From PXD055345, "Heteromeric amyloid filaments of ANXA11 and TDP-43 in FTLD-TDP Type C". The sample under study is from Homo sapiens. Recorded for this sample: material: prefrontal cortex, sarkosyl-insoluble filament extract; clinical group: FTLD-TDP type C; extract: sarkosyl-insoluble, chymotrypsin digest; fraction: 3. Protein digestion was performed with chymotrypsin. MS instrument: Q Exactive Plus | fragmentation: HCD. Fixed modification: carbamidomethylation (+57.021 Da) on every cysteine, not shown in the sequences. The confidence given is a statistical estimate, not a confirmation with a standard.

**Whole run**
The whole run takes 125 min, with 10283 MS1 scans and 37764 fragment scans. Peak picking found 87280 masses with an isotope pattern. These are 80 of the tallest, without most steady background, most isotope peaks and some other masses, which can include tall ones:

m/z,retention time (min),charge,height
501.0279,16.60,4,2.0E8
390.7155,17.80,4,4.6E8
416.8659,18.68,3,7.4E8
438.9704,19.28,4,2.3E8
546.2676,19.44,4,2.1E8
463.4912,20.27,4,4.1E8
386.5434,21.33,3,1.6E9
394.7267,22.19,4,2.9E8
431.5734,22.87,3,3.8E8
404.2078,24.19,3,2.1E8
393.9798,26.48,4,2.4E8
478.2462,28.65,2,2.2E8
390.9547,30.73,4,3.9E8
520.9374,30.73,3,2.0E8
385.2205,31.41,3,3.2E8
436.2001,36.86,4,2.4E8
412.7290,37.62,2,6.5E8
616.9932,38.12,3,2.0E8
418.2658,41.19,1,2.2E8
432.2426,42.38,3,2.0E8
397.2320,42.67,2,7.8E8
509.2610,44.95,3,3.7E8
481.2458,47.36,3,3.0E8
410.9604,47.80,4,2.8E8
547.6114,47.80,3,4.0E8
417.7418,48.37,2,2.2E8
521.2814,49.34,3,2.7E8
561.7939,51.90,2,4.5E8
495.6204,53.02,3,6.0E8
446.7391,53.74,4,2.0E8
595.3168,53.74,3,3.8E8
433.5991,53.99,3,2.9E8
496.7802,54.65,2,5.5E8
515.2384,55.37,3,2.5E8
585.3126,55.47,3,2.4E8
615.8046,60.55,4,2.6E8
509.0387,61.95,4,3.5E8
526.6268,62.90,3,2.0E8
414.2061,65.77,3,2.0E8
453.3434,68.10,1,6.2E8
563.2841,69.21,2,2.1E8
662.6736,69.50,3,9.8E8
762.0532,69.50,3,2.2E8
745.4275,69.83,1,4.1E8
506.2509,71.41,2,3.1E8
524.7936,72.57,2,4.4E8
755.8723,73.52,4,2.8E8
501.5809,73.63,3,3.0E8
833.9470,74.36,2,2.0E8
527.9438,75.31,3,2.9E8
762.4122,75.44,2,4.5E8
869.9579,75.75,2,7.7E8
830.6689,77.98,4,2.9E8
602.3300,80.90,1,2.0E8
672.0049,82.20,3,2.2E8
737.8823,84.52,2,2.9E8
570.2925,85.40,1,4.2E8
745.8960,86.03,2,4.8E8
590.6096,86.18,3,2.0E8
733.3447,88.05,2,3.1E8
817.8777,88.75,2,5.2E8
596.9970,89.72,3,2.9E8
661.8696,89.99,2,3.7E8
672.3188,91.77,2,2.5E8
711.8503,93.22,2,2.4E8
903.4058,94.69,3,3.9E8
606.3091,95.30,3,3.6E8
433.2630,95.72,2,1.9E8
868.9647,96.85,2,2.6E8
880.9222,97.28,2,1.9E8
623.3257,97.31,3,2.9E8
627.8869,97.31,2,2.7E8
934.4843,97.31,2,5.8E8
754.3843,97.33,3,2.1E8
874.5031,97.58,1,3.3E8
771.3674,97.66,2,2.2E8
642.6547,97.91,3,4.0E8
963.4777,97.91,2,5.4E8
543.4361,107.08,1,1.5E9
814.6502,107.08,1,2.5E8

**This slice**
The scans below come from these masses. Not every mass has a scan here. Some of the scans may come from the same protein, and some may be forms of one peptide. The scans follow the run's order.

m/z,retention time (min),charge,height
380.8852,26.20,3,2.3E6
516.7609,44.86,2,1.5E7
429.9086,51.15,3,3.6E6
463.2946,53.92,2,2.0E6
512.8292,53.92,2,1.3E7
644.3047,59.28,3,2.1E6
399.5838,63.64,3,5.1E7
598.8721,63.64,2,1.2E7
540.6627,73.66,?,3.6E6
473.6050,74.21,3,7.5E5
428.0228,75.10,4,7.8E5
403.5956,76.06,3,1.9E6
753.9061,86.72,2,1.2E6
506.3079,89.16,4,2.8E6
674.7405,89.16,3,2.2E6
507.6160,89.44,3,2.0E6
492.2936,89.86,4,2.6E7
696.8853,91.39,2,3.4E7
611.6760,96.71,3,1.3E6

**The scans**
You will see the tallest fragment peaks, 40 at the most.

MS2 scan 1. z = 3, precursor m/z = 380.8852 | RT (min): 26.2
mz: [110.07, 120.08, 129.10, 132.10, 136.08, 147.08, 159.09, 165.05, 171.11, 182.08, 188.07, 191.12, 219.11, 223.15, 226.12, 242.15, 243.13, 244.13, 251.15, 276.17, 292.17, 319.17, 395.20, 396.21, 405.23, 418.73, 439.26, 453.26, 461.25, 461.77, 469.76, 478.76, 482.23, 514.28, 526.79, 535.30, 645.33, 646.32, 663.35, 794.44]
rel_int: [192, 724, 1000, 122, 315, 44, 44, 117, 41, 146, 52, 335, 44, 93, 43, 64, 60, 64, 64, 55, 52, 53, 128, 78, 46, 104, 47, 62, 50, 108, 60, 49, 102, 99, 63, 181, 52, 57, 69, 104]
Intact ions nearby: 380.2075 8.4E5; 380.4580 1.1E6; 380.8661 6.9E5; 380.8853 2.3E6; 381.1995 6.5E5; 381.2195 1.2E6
Peak assignments: 132.10 -> y1 +L, 794.44 -> y6, 461.77 -> y7^2 +K, 535.30 -> y8^2 +F, 219.11 -> b2 +AF, 242.15 -> y2-18, 243.13 -> y2-17, 453.26 -> y7-17^2, 526.79 -> y8-17^2, 191.12 -> a2, 244.13 -> int KD, 276.17 -> int FK, 292.17 -> int KY, 120.08 -> imm(F), 136.08 -> imm(Y)
Proposed peptides:
  AFKDKYKQL (prob. 0.50)
  AFKDKYKQI (prob. 0.50)

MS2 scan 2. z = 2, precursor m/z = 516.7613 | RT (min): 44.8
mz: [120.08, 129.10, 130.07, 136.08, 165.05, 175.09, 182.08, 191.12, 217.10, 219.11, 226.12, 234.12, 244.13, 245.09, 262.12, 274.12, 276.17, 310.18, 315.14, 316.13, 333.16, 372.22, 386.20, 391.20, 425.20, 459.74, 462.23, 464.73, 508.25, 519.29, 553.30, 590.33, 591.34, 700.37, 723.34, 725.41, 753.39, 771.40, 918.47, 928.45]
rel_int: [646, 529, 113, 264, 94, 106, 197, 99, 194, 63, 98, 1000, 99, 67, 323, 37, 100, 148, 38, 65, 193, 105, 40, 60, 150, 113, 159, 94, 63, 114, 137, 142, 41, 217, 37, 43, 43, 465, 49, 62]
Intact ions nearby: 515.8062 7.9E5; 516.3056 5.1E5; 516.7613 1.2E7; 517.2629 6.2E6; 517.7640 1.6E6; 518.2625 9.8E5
Peak assignments: 182.08 -> y1 +Y, 310.18 -> y2 +K, 425.20 -> y3 +D, 553.30 -> y4 +K, 700.37 -> y5 +F, 771.40 -> y6 +A, 386.20 -> y6^2, 918.47 -> y7 +F, 459.74 -> y7^2, 262.12 -> b2 +NF, 333.16 -> b3 +A, 723.34 -> b6 +FKD, 753.39 -> y6-18, 245.09 -> b2-17, 315.14 -> b3-18, 316.13 -> b3-17, 234.12 -> a2, 508.25 -> precursor-17^2, 191.12 -> int FA-28, 219.11 -> int FA, 244.13 -> int KD, 276.17 -> int FK, 372.22 -> int KDK, 391.20 -> int FKD, 462.23 -> int AFKD, 519.29 -> int FKDK, 120.08 -> imm(F), 136.08 -> imm(Y)
Proposed peptides:
  NFAFKDKY (prob. 0.99)

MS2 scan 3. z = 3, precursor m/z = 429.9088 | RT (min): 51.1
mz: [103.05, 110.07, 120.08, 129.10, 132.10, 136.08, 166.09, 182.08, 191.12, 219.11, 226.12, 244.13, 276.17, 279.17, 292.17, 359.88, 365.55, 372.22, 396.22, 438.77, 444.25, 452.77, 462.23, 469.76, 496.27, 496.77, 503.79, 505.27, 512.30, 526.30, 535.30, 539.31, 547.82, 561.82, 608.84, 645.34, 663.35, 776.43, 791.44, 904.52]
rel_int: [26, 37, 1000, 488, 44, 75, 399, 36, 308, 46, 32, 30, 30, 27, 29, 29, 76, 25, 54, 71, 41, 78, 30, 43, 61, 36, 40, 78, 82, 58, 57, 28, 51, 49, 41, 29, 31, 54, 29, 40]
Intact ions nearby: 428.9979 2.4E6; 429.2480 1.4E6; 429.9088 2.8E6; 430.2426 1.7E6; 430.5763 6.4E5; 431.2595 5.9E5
Peak assignments: 166.09 -> y1 +F, 279.17 -> y2 +L, 535.30 -> y8^2, 608.84 -> y9^2 +F, 219.11 -> b2 +AF, 462.23 -> b4 +KD, 505.27 -> b8^2, 561.82 -> b9^2 +L, 526.30 -> y8-18^2, 496.27 -> b8-18^2, 496.77 -> b8-17^2, 191.12 -> a2, 244.13 -> int KD, 276.17 -> int FK, 292.17 -> int KY, 372.22 -> int KDK, 120.08 -> imm(F), 136.08 -> imm(Y)
Proposed peptides:
  AFKDKYKQLF (prob. 0.50)
  AFKDKYKQIF (prob. 0.50)

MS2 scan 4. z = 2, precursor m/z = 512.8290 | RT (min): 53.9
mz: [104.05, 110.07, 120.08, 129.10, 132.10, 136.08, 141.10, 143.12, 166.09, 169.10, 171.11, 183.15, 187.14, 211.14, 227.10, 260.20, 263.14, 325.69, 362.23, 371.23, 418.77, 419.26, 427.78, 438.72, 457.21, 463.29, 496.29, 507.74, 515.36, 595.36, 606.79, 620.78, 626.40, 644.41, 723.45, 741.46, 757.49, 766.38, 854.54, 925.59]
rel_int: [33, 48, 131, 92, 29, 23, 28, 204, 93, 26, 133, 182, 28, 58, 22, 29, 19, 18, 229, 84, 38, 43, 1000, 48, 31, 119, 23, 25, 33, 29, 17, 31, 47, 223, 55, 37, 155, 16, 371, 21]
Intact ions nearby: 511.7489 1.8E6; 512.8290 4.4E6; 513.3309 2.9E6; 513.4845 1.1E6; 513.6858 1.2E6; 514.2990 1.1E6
Peak assignments: 132.10 -> y1 +L, 260.20 -> y2 +K, 515.36 -> y4 +RV, 644.41 -> y5 +E, 757.49 -> y6 +I, 854.54 -> y7 +P, 427.78 -> y7^2, 925.59 -> y8 +A, 463.29 -> y8^2, 171.11 -> b2 +VA, 626.40 -> y5-18, 418.77 -> y7-18^2, 419.26 -> y7-17^2, 143.12 -> a2, 141.10 -> int AP-28, 169.10 -> int AP, 183.15 -> int PI-28, 211.14 -> int PI, 496.29 -> int PIER, 595.36 -> int PIERV, 723.45 -> int PIERVK
Proposed peptides:
  VAPIERVKL (prob. 0.99)

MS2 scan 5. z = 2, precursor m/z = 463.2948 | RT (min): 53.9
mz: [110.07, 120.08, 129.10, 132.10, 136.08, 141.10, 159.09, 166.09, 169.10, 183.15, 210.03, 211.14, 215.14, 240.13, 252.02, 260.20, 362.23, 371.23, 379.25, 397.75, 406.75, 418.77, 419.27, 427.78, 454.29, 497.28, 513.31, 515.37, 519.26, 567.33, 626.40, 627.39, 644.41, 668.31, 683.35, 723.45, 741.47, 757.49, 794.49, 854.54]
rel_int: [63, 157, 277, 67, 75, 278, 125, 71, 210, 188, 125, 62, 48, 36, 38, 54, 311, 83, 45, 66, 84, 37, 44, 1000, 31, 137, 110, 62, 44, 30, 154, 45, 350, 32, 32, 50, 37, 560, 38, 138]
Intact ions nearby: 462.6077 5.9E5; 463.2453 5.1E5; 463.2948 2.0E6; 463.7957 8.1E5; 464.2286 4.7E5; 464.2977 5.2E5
Compared with scan 4, this peptide measures about 99.07 Da lighter. The two peak together, so the shorter may have broken off the longer in the ion source. Recurring here: that scan's y1, y2, y4, y5, y6, y7 and y7^2.
Peak assignments: 132.10 -> y1 +L, 260.20 -> y2 +K, 515.37 -> y4 +RV, 644.41 -> y5 +E, 757.49 -> y6 +I, 379.25 -> y6^2, 854.54 -> y7 +P, 427.78 -> y7^2, 169.10 -> b2 +AP, 794.49 -> b7, 397.75 -> b7^2, 626.40 -> y5-18, 418.77 -> y7-18^2, 419.27 -> y7-17^2, 141.10 -> a2, 454.29 -> precursor-18^2, 183.15 -> int PI-28, 211.14 -> int PI, 513.31 -> int ERVK, 723.45 -> int PIERVK
Proposed peptides:
  APIERVKL (prob. 0.99)

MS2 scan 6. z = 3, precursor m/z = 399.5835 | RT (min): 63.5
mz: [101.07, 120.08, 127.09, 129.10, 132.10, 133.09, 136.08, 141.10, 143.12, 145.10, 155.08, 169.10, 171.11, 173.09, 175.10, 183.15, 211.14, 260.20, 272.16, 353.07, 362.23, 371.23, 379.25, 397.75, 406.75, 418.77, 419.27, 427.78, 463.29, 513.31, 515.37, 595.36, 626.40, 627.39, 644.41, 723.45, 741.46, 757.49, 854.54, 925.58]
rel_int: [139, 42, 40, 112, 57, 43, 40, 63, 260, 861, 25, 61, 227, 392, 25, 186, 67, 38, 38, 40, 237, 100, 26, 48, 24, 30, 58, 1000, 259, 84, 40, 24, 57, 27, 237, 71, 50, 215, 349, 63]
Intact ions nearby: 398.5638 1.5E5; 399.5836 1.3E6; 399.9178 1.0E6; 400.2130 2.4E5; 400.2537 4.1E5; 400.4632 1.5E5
Relative to scan 4, the neutral mass is about 172.09 Da heavier. The peaks in common include scan 4's y2, y4, y5, y6, y7, y7^2, y8 and y8^2.
Peak assignments: 132.10 -> y1 +L, 260.20 -> y2 +K, 515.37 -> y4 +RV, 644.41 -> y5 +E, 757.49 -> y6 +I, 379.25 -> y6^2, 854.54 -> y7 +P, 427.78 -> y7^2, 925.58 -> y8 +A, 463.29 -> y8^2, 173.09 -> b2 +TA, 272.16 -> b3 +V, 626.40 -> y5-18, 418.77 -> y7-18^2, 419.27 -> y7-17^2, 155.08 -> b2-18, 145.10 -> a2, 141.10 -> int AP-28, 143.12 -> int AV-28, 169.10 -> int AP, 171.11 -> int AV, 183.15 -> int PI-28, 211.14 -> int PI, 513.31 -> int ERVK, 595.36 -> int PIERV, 723.45 -> int PIERVK
Proposed peptides:
  TAVAPIERVKL (prob. 0.99)

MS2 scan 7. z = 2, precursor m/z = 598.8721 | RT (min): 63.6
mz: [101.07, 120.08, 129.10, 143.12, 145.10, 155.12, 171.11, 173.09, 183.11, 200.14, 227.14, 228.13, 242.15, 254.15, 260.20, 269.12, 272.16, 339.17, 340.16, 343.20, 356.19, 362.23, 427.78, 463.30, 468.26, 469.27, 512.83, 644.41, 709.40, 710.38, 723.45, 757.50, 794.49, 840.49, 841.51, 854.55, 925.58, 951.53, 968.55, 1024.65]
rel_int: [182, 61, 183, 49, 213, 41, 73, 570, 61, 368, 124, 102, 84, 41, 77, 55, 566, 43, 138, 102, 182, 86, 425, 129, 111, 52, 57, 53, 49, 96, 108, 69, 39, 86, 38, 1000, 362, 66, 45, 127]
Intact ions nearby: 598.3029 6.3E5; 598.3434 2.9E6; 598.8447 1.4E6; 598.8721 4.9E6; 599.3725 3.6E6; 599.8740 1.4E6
Same neutral mass as scan 6, at another charge and at about the same time. The peaks in common include that scan's b3, y2, y5, y6, y7, y7^2, y8 and y8^2.
Peak assignments: 260.20 -> y2 +KL, 644.41 -> y5 +ERV, 757.50 -> y6 +I, 854.55 -> y7 +P, 427.78 -> y7^2, 925.58 -> y8 +A, 463.30 -> y8^2, 1024.65 -> y9 +V, 512.83 -> y9^2, 173.09 -> b2 +TA, 272.16 -> b3 +V, 343.20 -> b4 +A, 469.27 -> b9^2, 254.15 -> b3-18, 145.10 -> a2, 143.12 -> int AV-28, 171.11 -> int AV, 242.15 -> int AVA, 723.45 -> int PIERVK
Proposed peptides:
  TAVAPIERVKL (prob. 0.99)

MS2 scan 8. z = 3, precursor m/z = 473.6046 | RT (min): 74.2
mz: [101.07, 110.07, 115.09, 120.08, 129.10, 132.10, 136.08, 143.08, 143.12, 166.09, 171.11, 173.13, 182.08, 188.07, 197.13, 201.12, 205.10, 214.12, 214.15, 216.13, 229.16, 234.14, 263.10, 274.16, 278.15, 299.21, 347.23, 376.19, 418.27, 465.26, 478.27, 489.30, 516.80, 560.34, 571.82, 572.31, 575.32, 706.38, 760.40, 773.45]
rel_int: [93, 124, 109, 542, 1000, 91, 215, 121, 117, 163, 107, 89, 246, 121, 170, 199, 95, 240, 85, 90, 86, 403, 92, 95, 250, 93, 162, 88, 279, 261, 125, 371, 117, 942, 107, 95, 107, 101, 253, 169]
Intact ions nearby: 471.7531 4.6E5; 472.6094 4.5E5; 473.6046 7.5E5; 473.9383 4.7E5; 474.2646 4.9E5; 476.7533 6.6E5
Peak assignments: 234.14 -> y2 +SK, 347.23 -> y3 +I, 418.27 -> y4 +A, 489.30 -> y5 +A, 560.34 -> y6 +A, 773.45 -> y9 +GGV, 575.32 -> b5, 760.40 -> b8 +AGG, 129.10 -> y1-18, 216.13 -> y2-18, 201.12 -> y4-17^2, 115.09 -> int AA-28, 143.08 -> int AA, 143.12 -> int VA-28, 171.11 -> int VA, 214.12 -> int GGV, 263.10 -> int DF, 376.19 -> int DFL, 120.08 -> imm(F)
Proposed peptides:
  AKDFLAGGVAAAISK (prob. 0.99)

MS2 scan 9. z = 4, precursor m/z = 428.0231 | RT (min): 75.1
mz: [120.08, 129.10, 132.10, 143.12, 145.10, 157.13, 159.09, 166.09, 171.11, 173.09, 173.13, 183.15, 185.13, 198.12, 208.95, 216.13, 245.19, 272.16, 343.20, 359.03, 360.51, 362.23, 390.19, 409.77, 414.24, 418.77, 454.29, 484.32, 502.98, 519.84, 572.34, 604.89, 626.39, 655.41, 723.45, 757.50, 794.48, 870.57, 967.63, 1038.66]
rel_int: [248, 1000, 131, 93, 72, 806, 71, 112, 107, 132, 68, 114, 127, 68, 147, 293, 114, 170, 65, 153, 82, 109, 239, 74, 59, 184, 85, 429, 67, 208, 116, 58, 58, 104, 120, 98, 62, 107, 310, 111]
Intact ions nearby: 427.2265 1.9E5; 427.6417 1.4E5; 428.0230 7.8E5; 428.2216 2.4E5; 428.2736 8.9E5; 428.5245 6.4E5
Peak assignments: 132.10 -> y1 +L, 245.19 -> y2 +L, 757.50 -> y6, 870.57 -> y7 +I, 967.63 -> y8 +P, 484.32 -> y8^2, 1038.66 -> y9 +A, 519.84 -> y9^2, 604.89 -> y11^2 +AV, 655.41 -> y12^2 +T, 185.13 -> b2 +AI, 272.16 -> b3 +S, 572.34 -> b6 +KTA, 157.13 -> a2, 143.12 -> int AV-28, 145.10 -> int TA-28, 171.11 -> int AV, 173.09 -> int TA, 198.12 -> int SK-18, 216.13 -> int SK, 343.20 -> int TAVA, 723.45 -> int PIERVK
Proposed peptides:
  AISKTAVAPIERVKLL (prob. 0.99)

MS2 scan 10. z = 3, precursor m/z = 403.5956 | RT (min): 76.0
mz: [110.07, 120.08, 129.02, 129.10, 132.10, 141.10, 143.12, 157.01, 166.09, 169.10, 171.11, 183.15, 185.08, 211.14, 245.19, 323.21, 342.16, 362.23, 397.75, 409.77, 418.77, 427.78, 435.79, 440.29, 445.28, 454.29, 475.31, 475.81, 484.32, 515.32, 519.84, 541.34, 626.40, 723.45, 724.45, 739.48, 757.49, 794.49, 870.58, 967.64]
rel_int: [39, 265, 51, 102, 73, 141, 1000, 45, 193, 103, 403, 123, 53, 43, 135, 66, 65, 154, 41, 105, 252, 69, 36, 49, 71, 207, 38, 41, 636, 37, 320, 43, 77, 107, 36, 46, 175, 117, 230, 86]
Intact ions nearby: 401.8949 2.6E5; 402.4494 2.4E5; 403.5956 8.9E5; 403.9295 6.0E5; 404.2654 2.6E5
Relative to scan 9, this peptide measures about 500.30 Da lighter. Recurring here: that scan's y1, y2, y6, y7, y8, y8^2 and y9^2.
Peak assignments: 132.10 -> y1 +L, 245.19 -> y2 +L, 757.49 -> y6, 870.58 -> y7 +I, 435.79 -> y7^2, 967.64 -> y8 +P, 484.32 -> y8^2, 323.21 -> y8^3, 519.84 -> y9^2 +A, 171.11 -> b2 +AV, 739.48 -> y6-18, 475.31 -> y8-18^2, 475.81 -> y8-17^2, 143.12 -> a2, 141.10 -> int AP-28, 169.10 -> int AP, 183.15 -> int PI-28, 211.14 -> int PI, 723.45 -> int PIERVK
Proposed peptides:
  AVAPIERVKLL (prob. 0.99)

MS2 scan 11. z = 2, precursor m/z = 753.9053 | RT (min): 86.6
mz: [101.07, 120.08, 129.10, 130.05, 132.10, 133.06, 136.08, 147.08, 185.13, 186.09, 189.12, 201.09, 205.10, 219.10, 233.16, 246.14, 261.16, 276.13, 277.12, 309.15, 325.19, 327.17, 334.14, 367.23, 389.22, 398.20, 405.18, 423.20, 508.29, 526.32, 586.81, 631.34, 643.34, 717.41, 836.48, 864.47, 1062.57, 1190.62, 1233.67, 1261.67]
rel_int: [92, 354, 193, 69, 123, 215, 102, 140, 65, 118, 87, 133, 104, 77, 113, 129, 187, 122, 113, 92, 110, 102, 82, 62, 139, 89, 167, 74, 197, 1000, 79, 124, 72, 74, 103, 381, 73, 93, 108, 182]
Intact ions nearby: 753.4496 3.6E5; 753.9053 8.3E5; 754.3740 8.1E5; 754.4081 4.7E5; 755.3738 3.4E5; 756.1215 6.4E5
Peak assignments: 133.06 -> y1 +N, 246.14 -> y2 +L, 643.34 -> y6, 186.09 -> b2 +AN, 717.41 -> b6, 864.47 -> b7 +F, 1062.57 -> b9 +PT, 1190.62 -> b10 +Q, 1261.67 -> b11 +A, 631.34 -> b11^2, 586.81 -> b10-18^2, 836.48 -> a7, 309.15 -> int PTQ-18, 327.17 -> int PTQ, 398.20 -> int PTQA, 101.07 -> imm(Q), 120.08 -> imm(F), 136.08 -> imm(Y)
Proposed peptides:
  ANVIRYFPTQALN (prob. 0.99)

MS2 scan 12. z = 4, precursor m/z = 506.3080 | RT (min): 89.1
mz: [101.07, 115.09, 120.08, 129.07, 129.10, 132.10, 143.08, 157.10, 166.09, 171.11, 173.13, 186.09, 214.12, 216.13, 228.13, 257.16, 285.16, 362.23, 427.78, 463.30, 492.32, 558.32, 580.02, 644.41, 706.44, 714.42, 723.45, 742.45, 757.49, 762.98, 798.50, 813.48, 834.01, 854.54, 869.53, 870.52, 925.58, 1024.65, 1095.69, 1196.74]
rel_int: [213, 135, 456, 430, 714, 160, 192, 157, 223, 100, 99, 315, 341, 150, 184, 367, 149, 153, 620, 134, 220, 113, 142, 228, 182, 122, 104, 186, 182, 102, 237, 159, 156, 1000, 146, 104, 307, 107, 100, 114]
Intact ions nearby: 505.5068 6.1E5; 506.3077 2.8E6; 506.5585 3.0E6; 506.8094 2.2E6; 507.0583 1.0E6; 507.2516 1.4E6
Relative to scan 7, the neutral mass is about 825.47 Da heavier. Recurring here: scan 7's y5, y6, y7, y7^2, y8, y8^2 and y9.
Peak assignments: 132.10 -> y1 +L, 644.41 -> y5, 757.49 -> y6 +I, 854.54 -> y7 +P, 427.78 -> y7^2, 925.58 -> y8 +A, 463.30 -> y8^2, 1024.65 -> y9 +V, 1095.69 -> y10 +A, 1196.74 -> y11 +T, 706.44 -> y13^2 +SK, 762.98 -> y14^2 +I, 798.50 -> y15^2 +A, 834.01 -> y16^2 +A, 869.53 -> y17^2 +A, 580.02 -> y17^3, 129.07 -> b2 +AG, 186.09 -> b3 +G, 285.16 -> b4 +V, 101.07 -> a2, 257.16 -> a4, 115.09 -> int AA-28, 129.10 -> int GV-28, 143.08 -> int AA, 157.10 -> int GV, 171.11 -> int VA, 214.12 -> int GGV, 216.13 -> int SK, 228.13 -> int GVA, 723.45 -> int PIERVK
Proposed peptides:
  AGGVAAAISKTAVAPIERVKL (prob. 0.99)

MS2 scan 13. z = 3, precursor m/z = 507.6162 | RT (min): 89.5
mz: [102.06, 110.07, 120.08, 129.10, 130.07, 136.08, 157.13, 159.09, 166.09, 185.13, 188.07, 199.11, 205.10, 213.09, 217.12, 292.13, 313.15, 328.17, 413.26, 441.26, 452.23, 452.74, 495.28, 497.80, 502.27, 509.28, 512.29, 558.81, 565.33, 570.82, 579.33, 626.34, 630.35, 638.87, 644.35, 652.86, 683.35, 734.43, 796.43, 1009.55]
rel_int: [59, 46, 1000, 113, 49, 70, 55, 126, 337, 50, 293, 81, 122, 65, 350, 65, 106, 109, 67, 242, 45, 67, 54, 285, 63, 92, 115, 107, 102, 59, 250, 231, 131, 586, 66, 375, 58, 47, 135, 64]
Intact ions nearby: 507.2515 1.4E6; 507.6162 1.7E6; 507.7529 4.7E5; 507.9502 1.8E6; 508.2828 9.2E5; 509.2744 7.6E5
Peak assignments: 217.12 -> y2 +PT, 683.35 -> y5 +RYF, 796.43 -> y6 +I, 1009.55 -> y8 +NV, 328.17 -> b3 +RGN, 441.26 -> b4 +L, 512.29 -> b5 +A, 626.34 -> b6 +N, 497.80 -> b9^2 +VIR, 579.33 -> b10^2 +Y, 652.86 -> b11^2 +F, 102.06 -> y1-18, 199.11 -> y2-18, 570.82 -> b10-17^2, 644.35 -> b11-17^2, 413.26 -> a4, 157.13 -> int LA-28, 185.13 -> int LA, 120.08 -> imm(F), 136.08 -> imm(Y)
Proposed peptides:
  RGNLANVIRYFPT (prob. 0.99)

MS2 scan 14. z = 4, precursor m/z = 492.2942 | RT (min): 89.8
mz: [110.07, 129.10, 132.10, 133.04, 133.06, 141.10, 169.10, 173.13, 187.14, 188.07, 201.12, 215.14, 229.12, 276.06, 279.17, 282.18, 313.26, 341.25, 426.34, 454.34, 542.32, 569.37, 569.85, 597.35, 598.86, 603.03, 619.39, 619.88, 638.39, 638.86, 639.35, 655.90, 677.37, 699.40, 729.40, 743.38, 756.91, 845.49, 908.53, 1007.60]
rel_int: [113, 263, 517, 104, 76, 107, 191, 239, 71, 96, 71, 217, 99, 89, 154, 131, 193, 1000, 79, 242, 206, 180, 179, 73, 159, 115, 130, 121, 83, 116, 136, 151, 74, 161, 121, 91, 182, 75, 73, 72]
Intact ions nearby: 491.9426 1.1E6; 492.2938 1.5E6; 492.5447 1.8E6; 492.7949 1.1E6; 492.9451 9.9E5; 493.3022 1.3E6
Peak assignments: 132.10 -> y1 +L, 569.85 -> y10^2, 619.39 -> y11^2 +V, 699.40 -> y12^2 +C, 756.91 -> y13^2 +D, 341.25 -> b3 +K[Trimethyl]GI, 454.34 -> b4 +I, 569.37 -> b5 +D, 729.40 -> b6 +C, 542.32 -> b9^2 +VVR, 598.86 -> b10^2 +I, 638.39 -> b11-18^2, 313.26 -> a3, 426.34 -> a4, 201.12 -> int ID-28, 229.12 -> int ID, 276.06 -> int DC, 639.35 -> int PKEQGV, 133.04 -> imm(C(cam))
Proposed peptides:
  K[Trimethyl]GIIDCVVRIPKEQGVL (prob. 0.50)

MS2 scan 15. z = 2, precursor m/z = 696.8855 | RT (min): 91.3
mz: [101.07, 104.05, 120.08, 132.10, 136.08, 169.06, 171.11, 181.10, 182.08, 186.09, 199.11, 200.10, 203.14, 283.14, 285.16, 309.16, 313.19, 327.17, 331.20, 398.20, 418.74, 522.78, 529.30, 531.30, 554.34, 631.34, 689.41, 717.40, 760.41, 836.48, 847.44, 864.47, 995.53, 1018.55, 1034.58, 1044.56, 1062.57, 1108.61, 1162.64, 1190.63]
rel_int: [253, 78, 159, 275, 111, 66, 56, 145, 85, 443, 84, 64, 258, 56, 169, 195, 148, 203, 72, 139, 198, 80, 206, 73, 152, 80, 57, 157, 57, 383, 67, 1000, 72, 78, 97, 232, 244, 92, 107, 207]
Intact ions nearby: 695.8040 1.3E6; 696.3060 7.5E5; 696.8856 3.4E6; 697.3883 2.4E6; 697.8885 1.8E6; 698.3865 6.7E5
Against scan 11, this peptide measures about 114.04 Da lighter. Recurring here: scan 11's b2, b6, b7, b9, b10 and b11^2. Moved by the same mass: that scan's y2 to 132.10 (y1 here), y6 to 529.30 (y5 here).
Peak assignments: 132.10 -> y1 +L, 203.14 -> y2 +A, 331.20 -> y3 +Q, 529.30 -> y5 +PT, 995.53 -> y8 +RYF, 1108.61 -> y9 +I, 186.09 -> b2 +AN, 285.16 -> b3 +V, 554.34 -> b5 +IR, 717.40 -> b6 +Y, 864.47 -> b7 +F, 1062.57 -> b9 +PT, 1190.63 -> b10 +Q, 631.34 -> b11^2 +A, 313.19 -> y3-18, 169.06 -> b2-17, 847.44 -> b7-17, 1044.56 -> b9-18, 522.78 -> b9-18^2, 689.41 -> a6, 836.48 -> a7, 1034.58 -> a9, 1162.64 -> a10, 171.11 -> int PT-28, 181.10 -> int PT-18, 199.11 -> int PT, 200.10 -> int QA, 309.16 -> int PTQ-18, 327.17 -> int PTQ, 398.20 -> int PTQA, 101.07 -> imm(Q), 120.08 -> imm(F), 136.08 -> imm(Y)
Proposed peptides:
  ANVIRYFPTQAL (prob. 0.99)

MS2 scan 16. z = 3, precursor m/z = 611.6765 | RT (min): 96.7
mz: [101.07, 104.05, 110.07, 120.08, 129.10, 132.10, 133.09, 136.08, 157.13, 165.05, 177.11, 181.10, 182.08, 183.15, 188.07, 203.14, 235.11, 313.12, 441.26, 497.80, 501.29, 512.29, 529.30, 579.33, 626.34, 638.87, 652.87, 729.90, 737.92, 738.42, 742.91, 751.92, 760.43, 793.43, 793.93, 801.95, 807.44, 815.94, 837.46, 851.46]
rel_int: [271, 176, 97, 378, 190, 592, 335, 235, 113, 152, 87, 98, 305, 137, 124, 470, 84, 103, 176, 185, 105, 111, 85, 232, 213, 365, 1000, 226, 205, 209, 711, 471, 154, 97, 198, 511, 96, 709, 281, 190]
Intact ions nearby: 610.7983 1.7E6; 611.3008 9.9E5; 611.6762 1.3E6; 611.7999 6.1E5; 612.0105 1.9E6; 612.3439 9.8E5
Compared with scan 13, this peptide measures about 312.18 Da heavier. The peaks in common include that scan's b4, b5, b6, b9^2, b10^2 and b11^2. Moved by the same mass: scan 13's y2 to 529.30 (y5 here).
Peak assignments: 132.10 -> y1 +L, 203.14 -> y2 +A, 529.30 -> y5 +PTQ, 441.26 -> b4, 512.29 -> b5 +A, 626.34 -> b6 +N, 497.80 -> b9^2 +VIR, 579.33 -> b10^2 +Y, 652.87 -> b11^2 +F, 751.92 -> b13^2 +PT, 815.94 -> b14^2 +Q, 851.46 -> b15^2 +A, 742.91 -> b13-18^2, 807.44 -> b14-17^2, 101.07 -> imm(Q), 120.08 -> imm(F), 136.08 -> imm(Y)
Proposed peptides:
  RGNLANVIRYFPTQAL (prob. 0.99)

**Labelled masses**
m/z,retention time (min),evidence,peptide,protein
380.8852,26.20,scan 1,AFKDKYKQL (I or L uncertain),SLC25A5 (or a close relative)
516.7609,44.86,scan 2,NFAFKDKY,SLC25A5 (or a close relative)
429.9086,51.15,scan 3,AFKDKYKQLF (I or L uncertain),SLC25A5 (or a close relative)
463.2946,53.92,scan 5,APIERVKL,SLC25A5 (or a close relative)
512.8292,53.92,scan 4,VAPIERVKL,SLC25A5 (or a close relative)
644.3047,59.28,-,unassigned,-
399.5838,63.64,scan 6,TAVAPIERVKL,SLC25A5 (or a close relative)
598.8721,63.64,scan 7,TAVAPIERVKL,SLC25A5 (or a close relative)
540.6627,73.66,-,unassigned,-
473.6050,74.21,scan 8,AKDFLAGGVAAAISK,SLC25A5
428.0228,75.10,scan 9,AISKTAVAPIERVKLL,SLC25A5 (or a close relative)
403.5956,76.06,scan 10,AVAPIERVKLL,SLC25A5 (or a close relative)
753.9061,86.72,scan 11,ANVIRYFPTQALN,SLC25A5 (or a close relative)
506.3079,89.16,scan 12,AGGVAAAISKTAVAPIERVKL,SLC25A5
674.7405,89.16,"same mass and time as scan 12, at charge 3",AGGVAAAISKTAVAPIERVKL,SLC25A5
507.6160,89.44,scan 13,RGNLANVIRYFPT,SLC25A5 (or a close relative)
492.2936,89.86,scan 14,K[Trimethyl]GIIDCVVRIPKEQGVL (only a guess),"SLC25A5, if the peptide is right"
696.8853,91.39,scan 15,ANVIRYFPTQAL,SLC25A5 (or a close relative)
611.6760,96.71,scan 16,RGNLANVIRYFPTQAL,SLC25A5 (or a close relative)

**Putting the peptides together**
- Scans 1, 2, 3, 4, 5, 6, 7, 8, 9, 10, 11, 12, 13, 15 and 16: 14 peptides of ADP/ATP translocase 2 (SLC25A5, P05141). These scans cover residues 9-35 and 72-99 of its 298 residues. 12 of the peptides could also come from a close relative. Scan 14 may belong here too.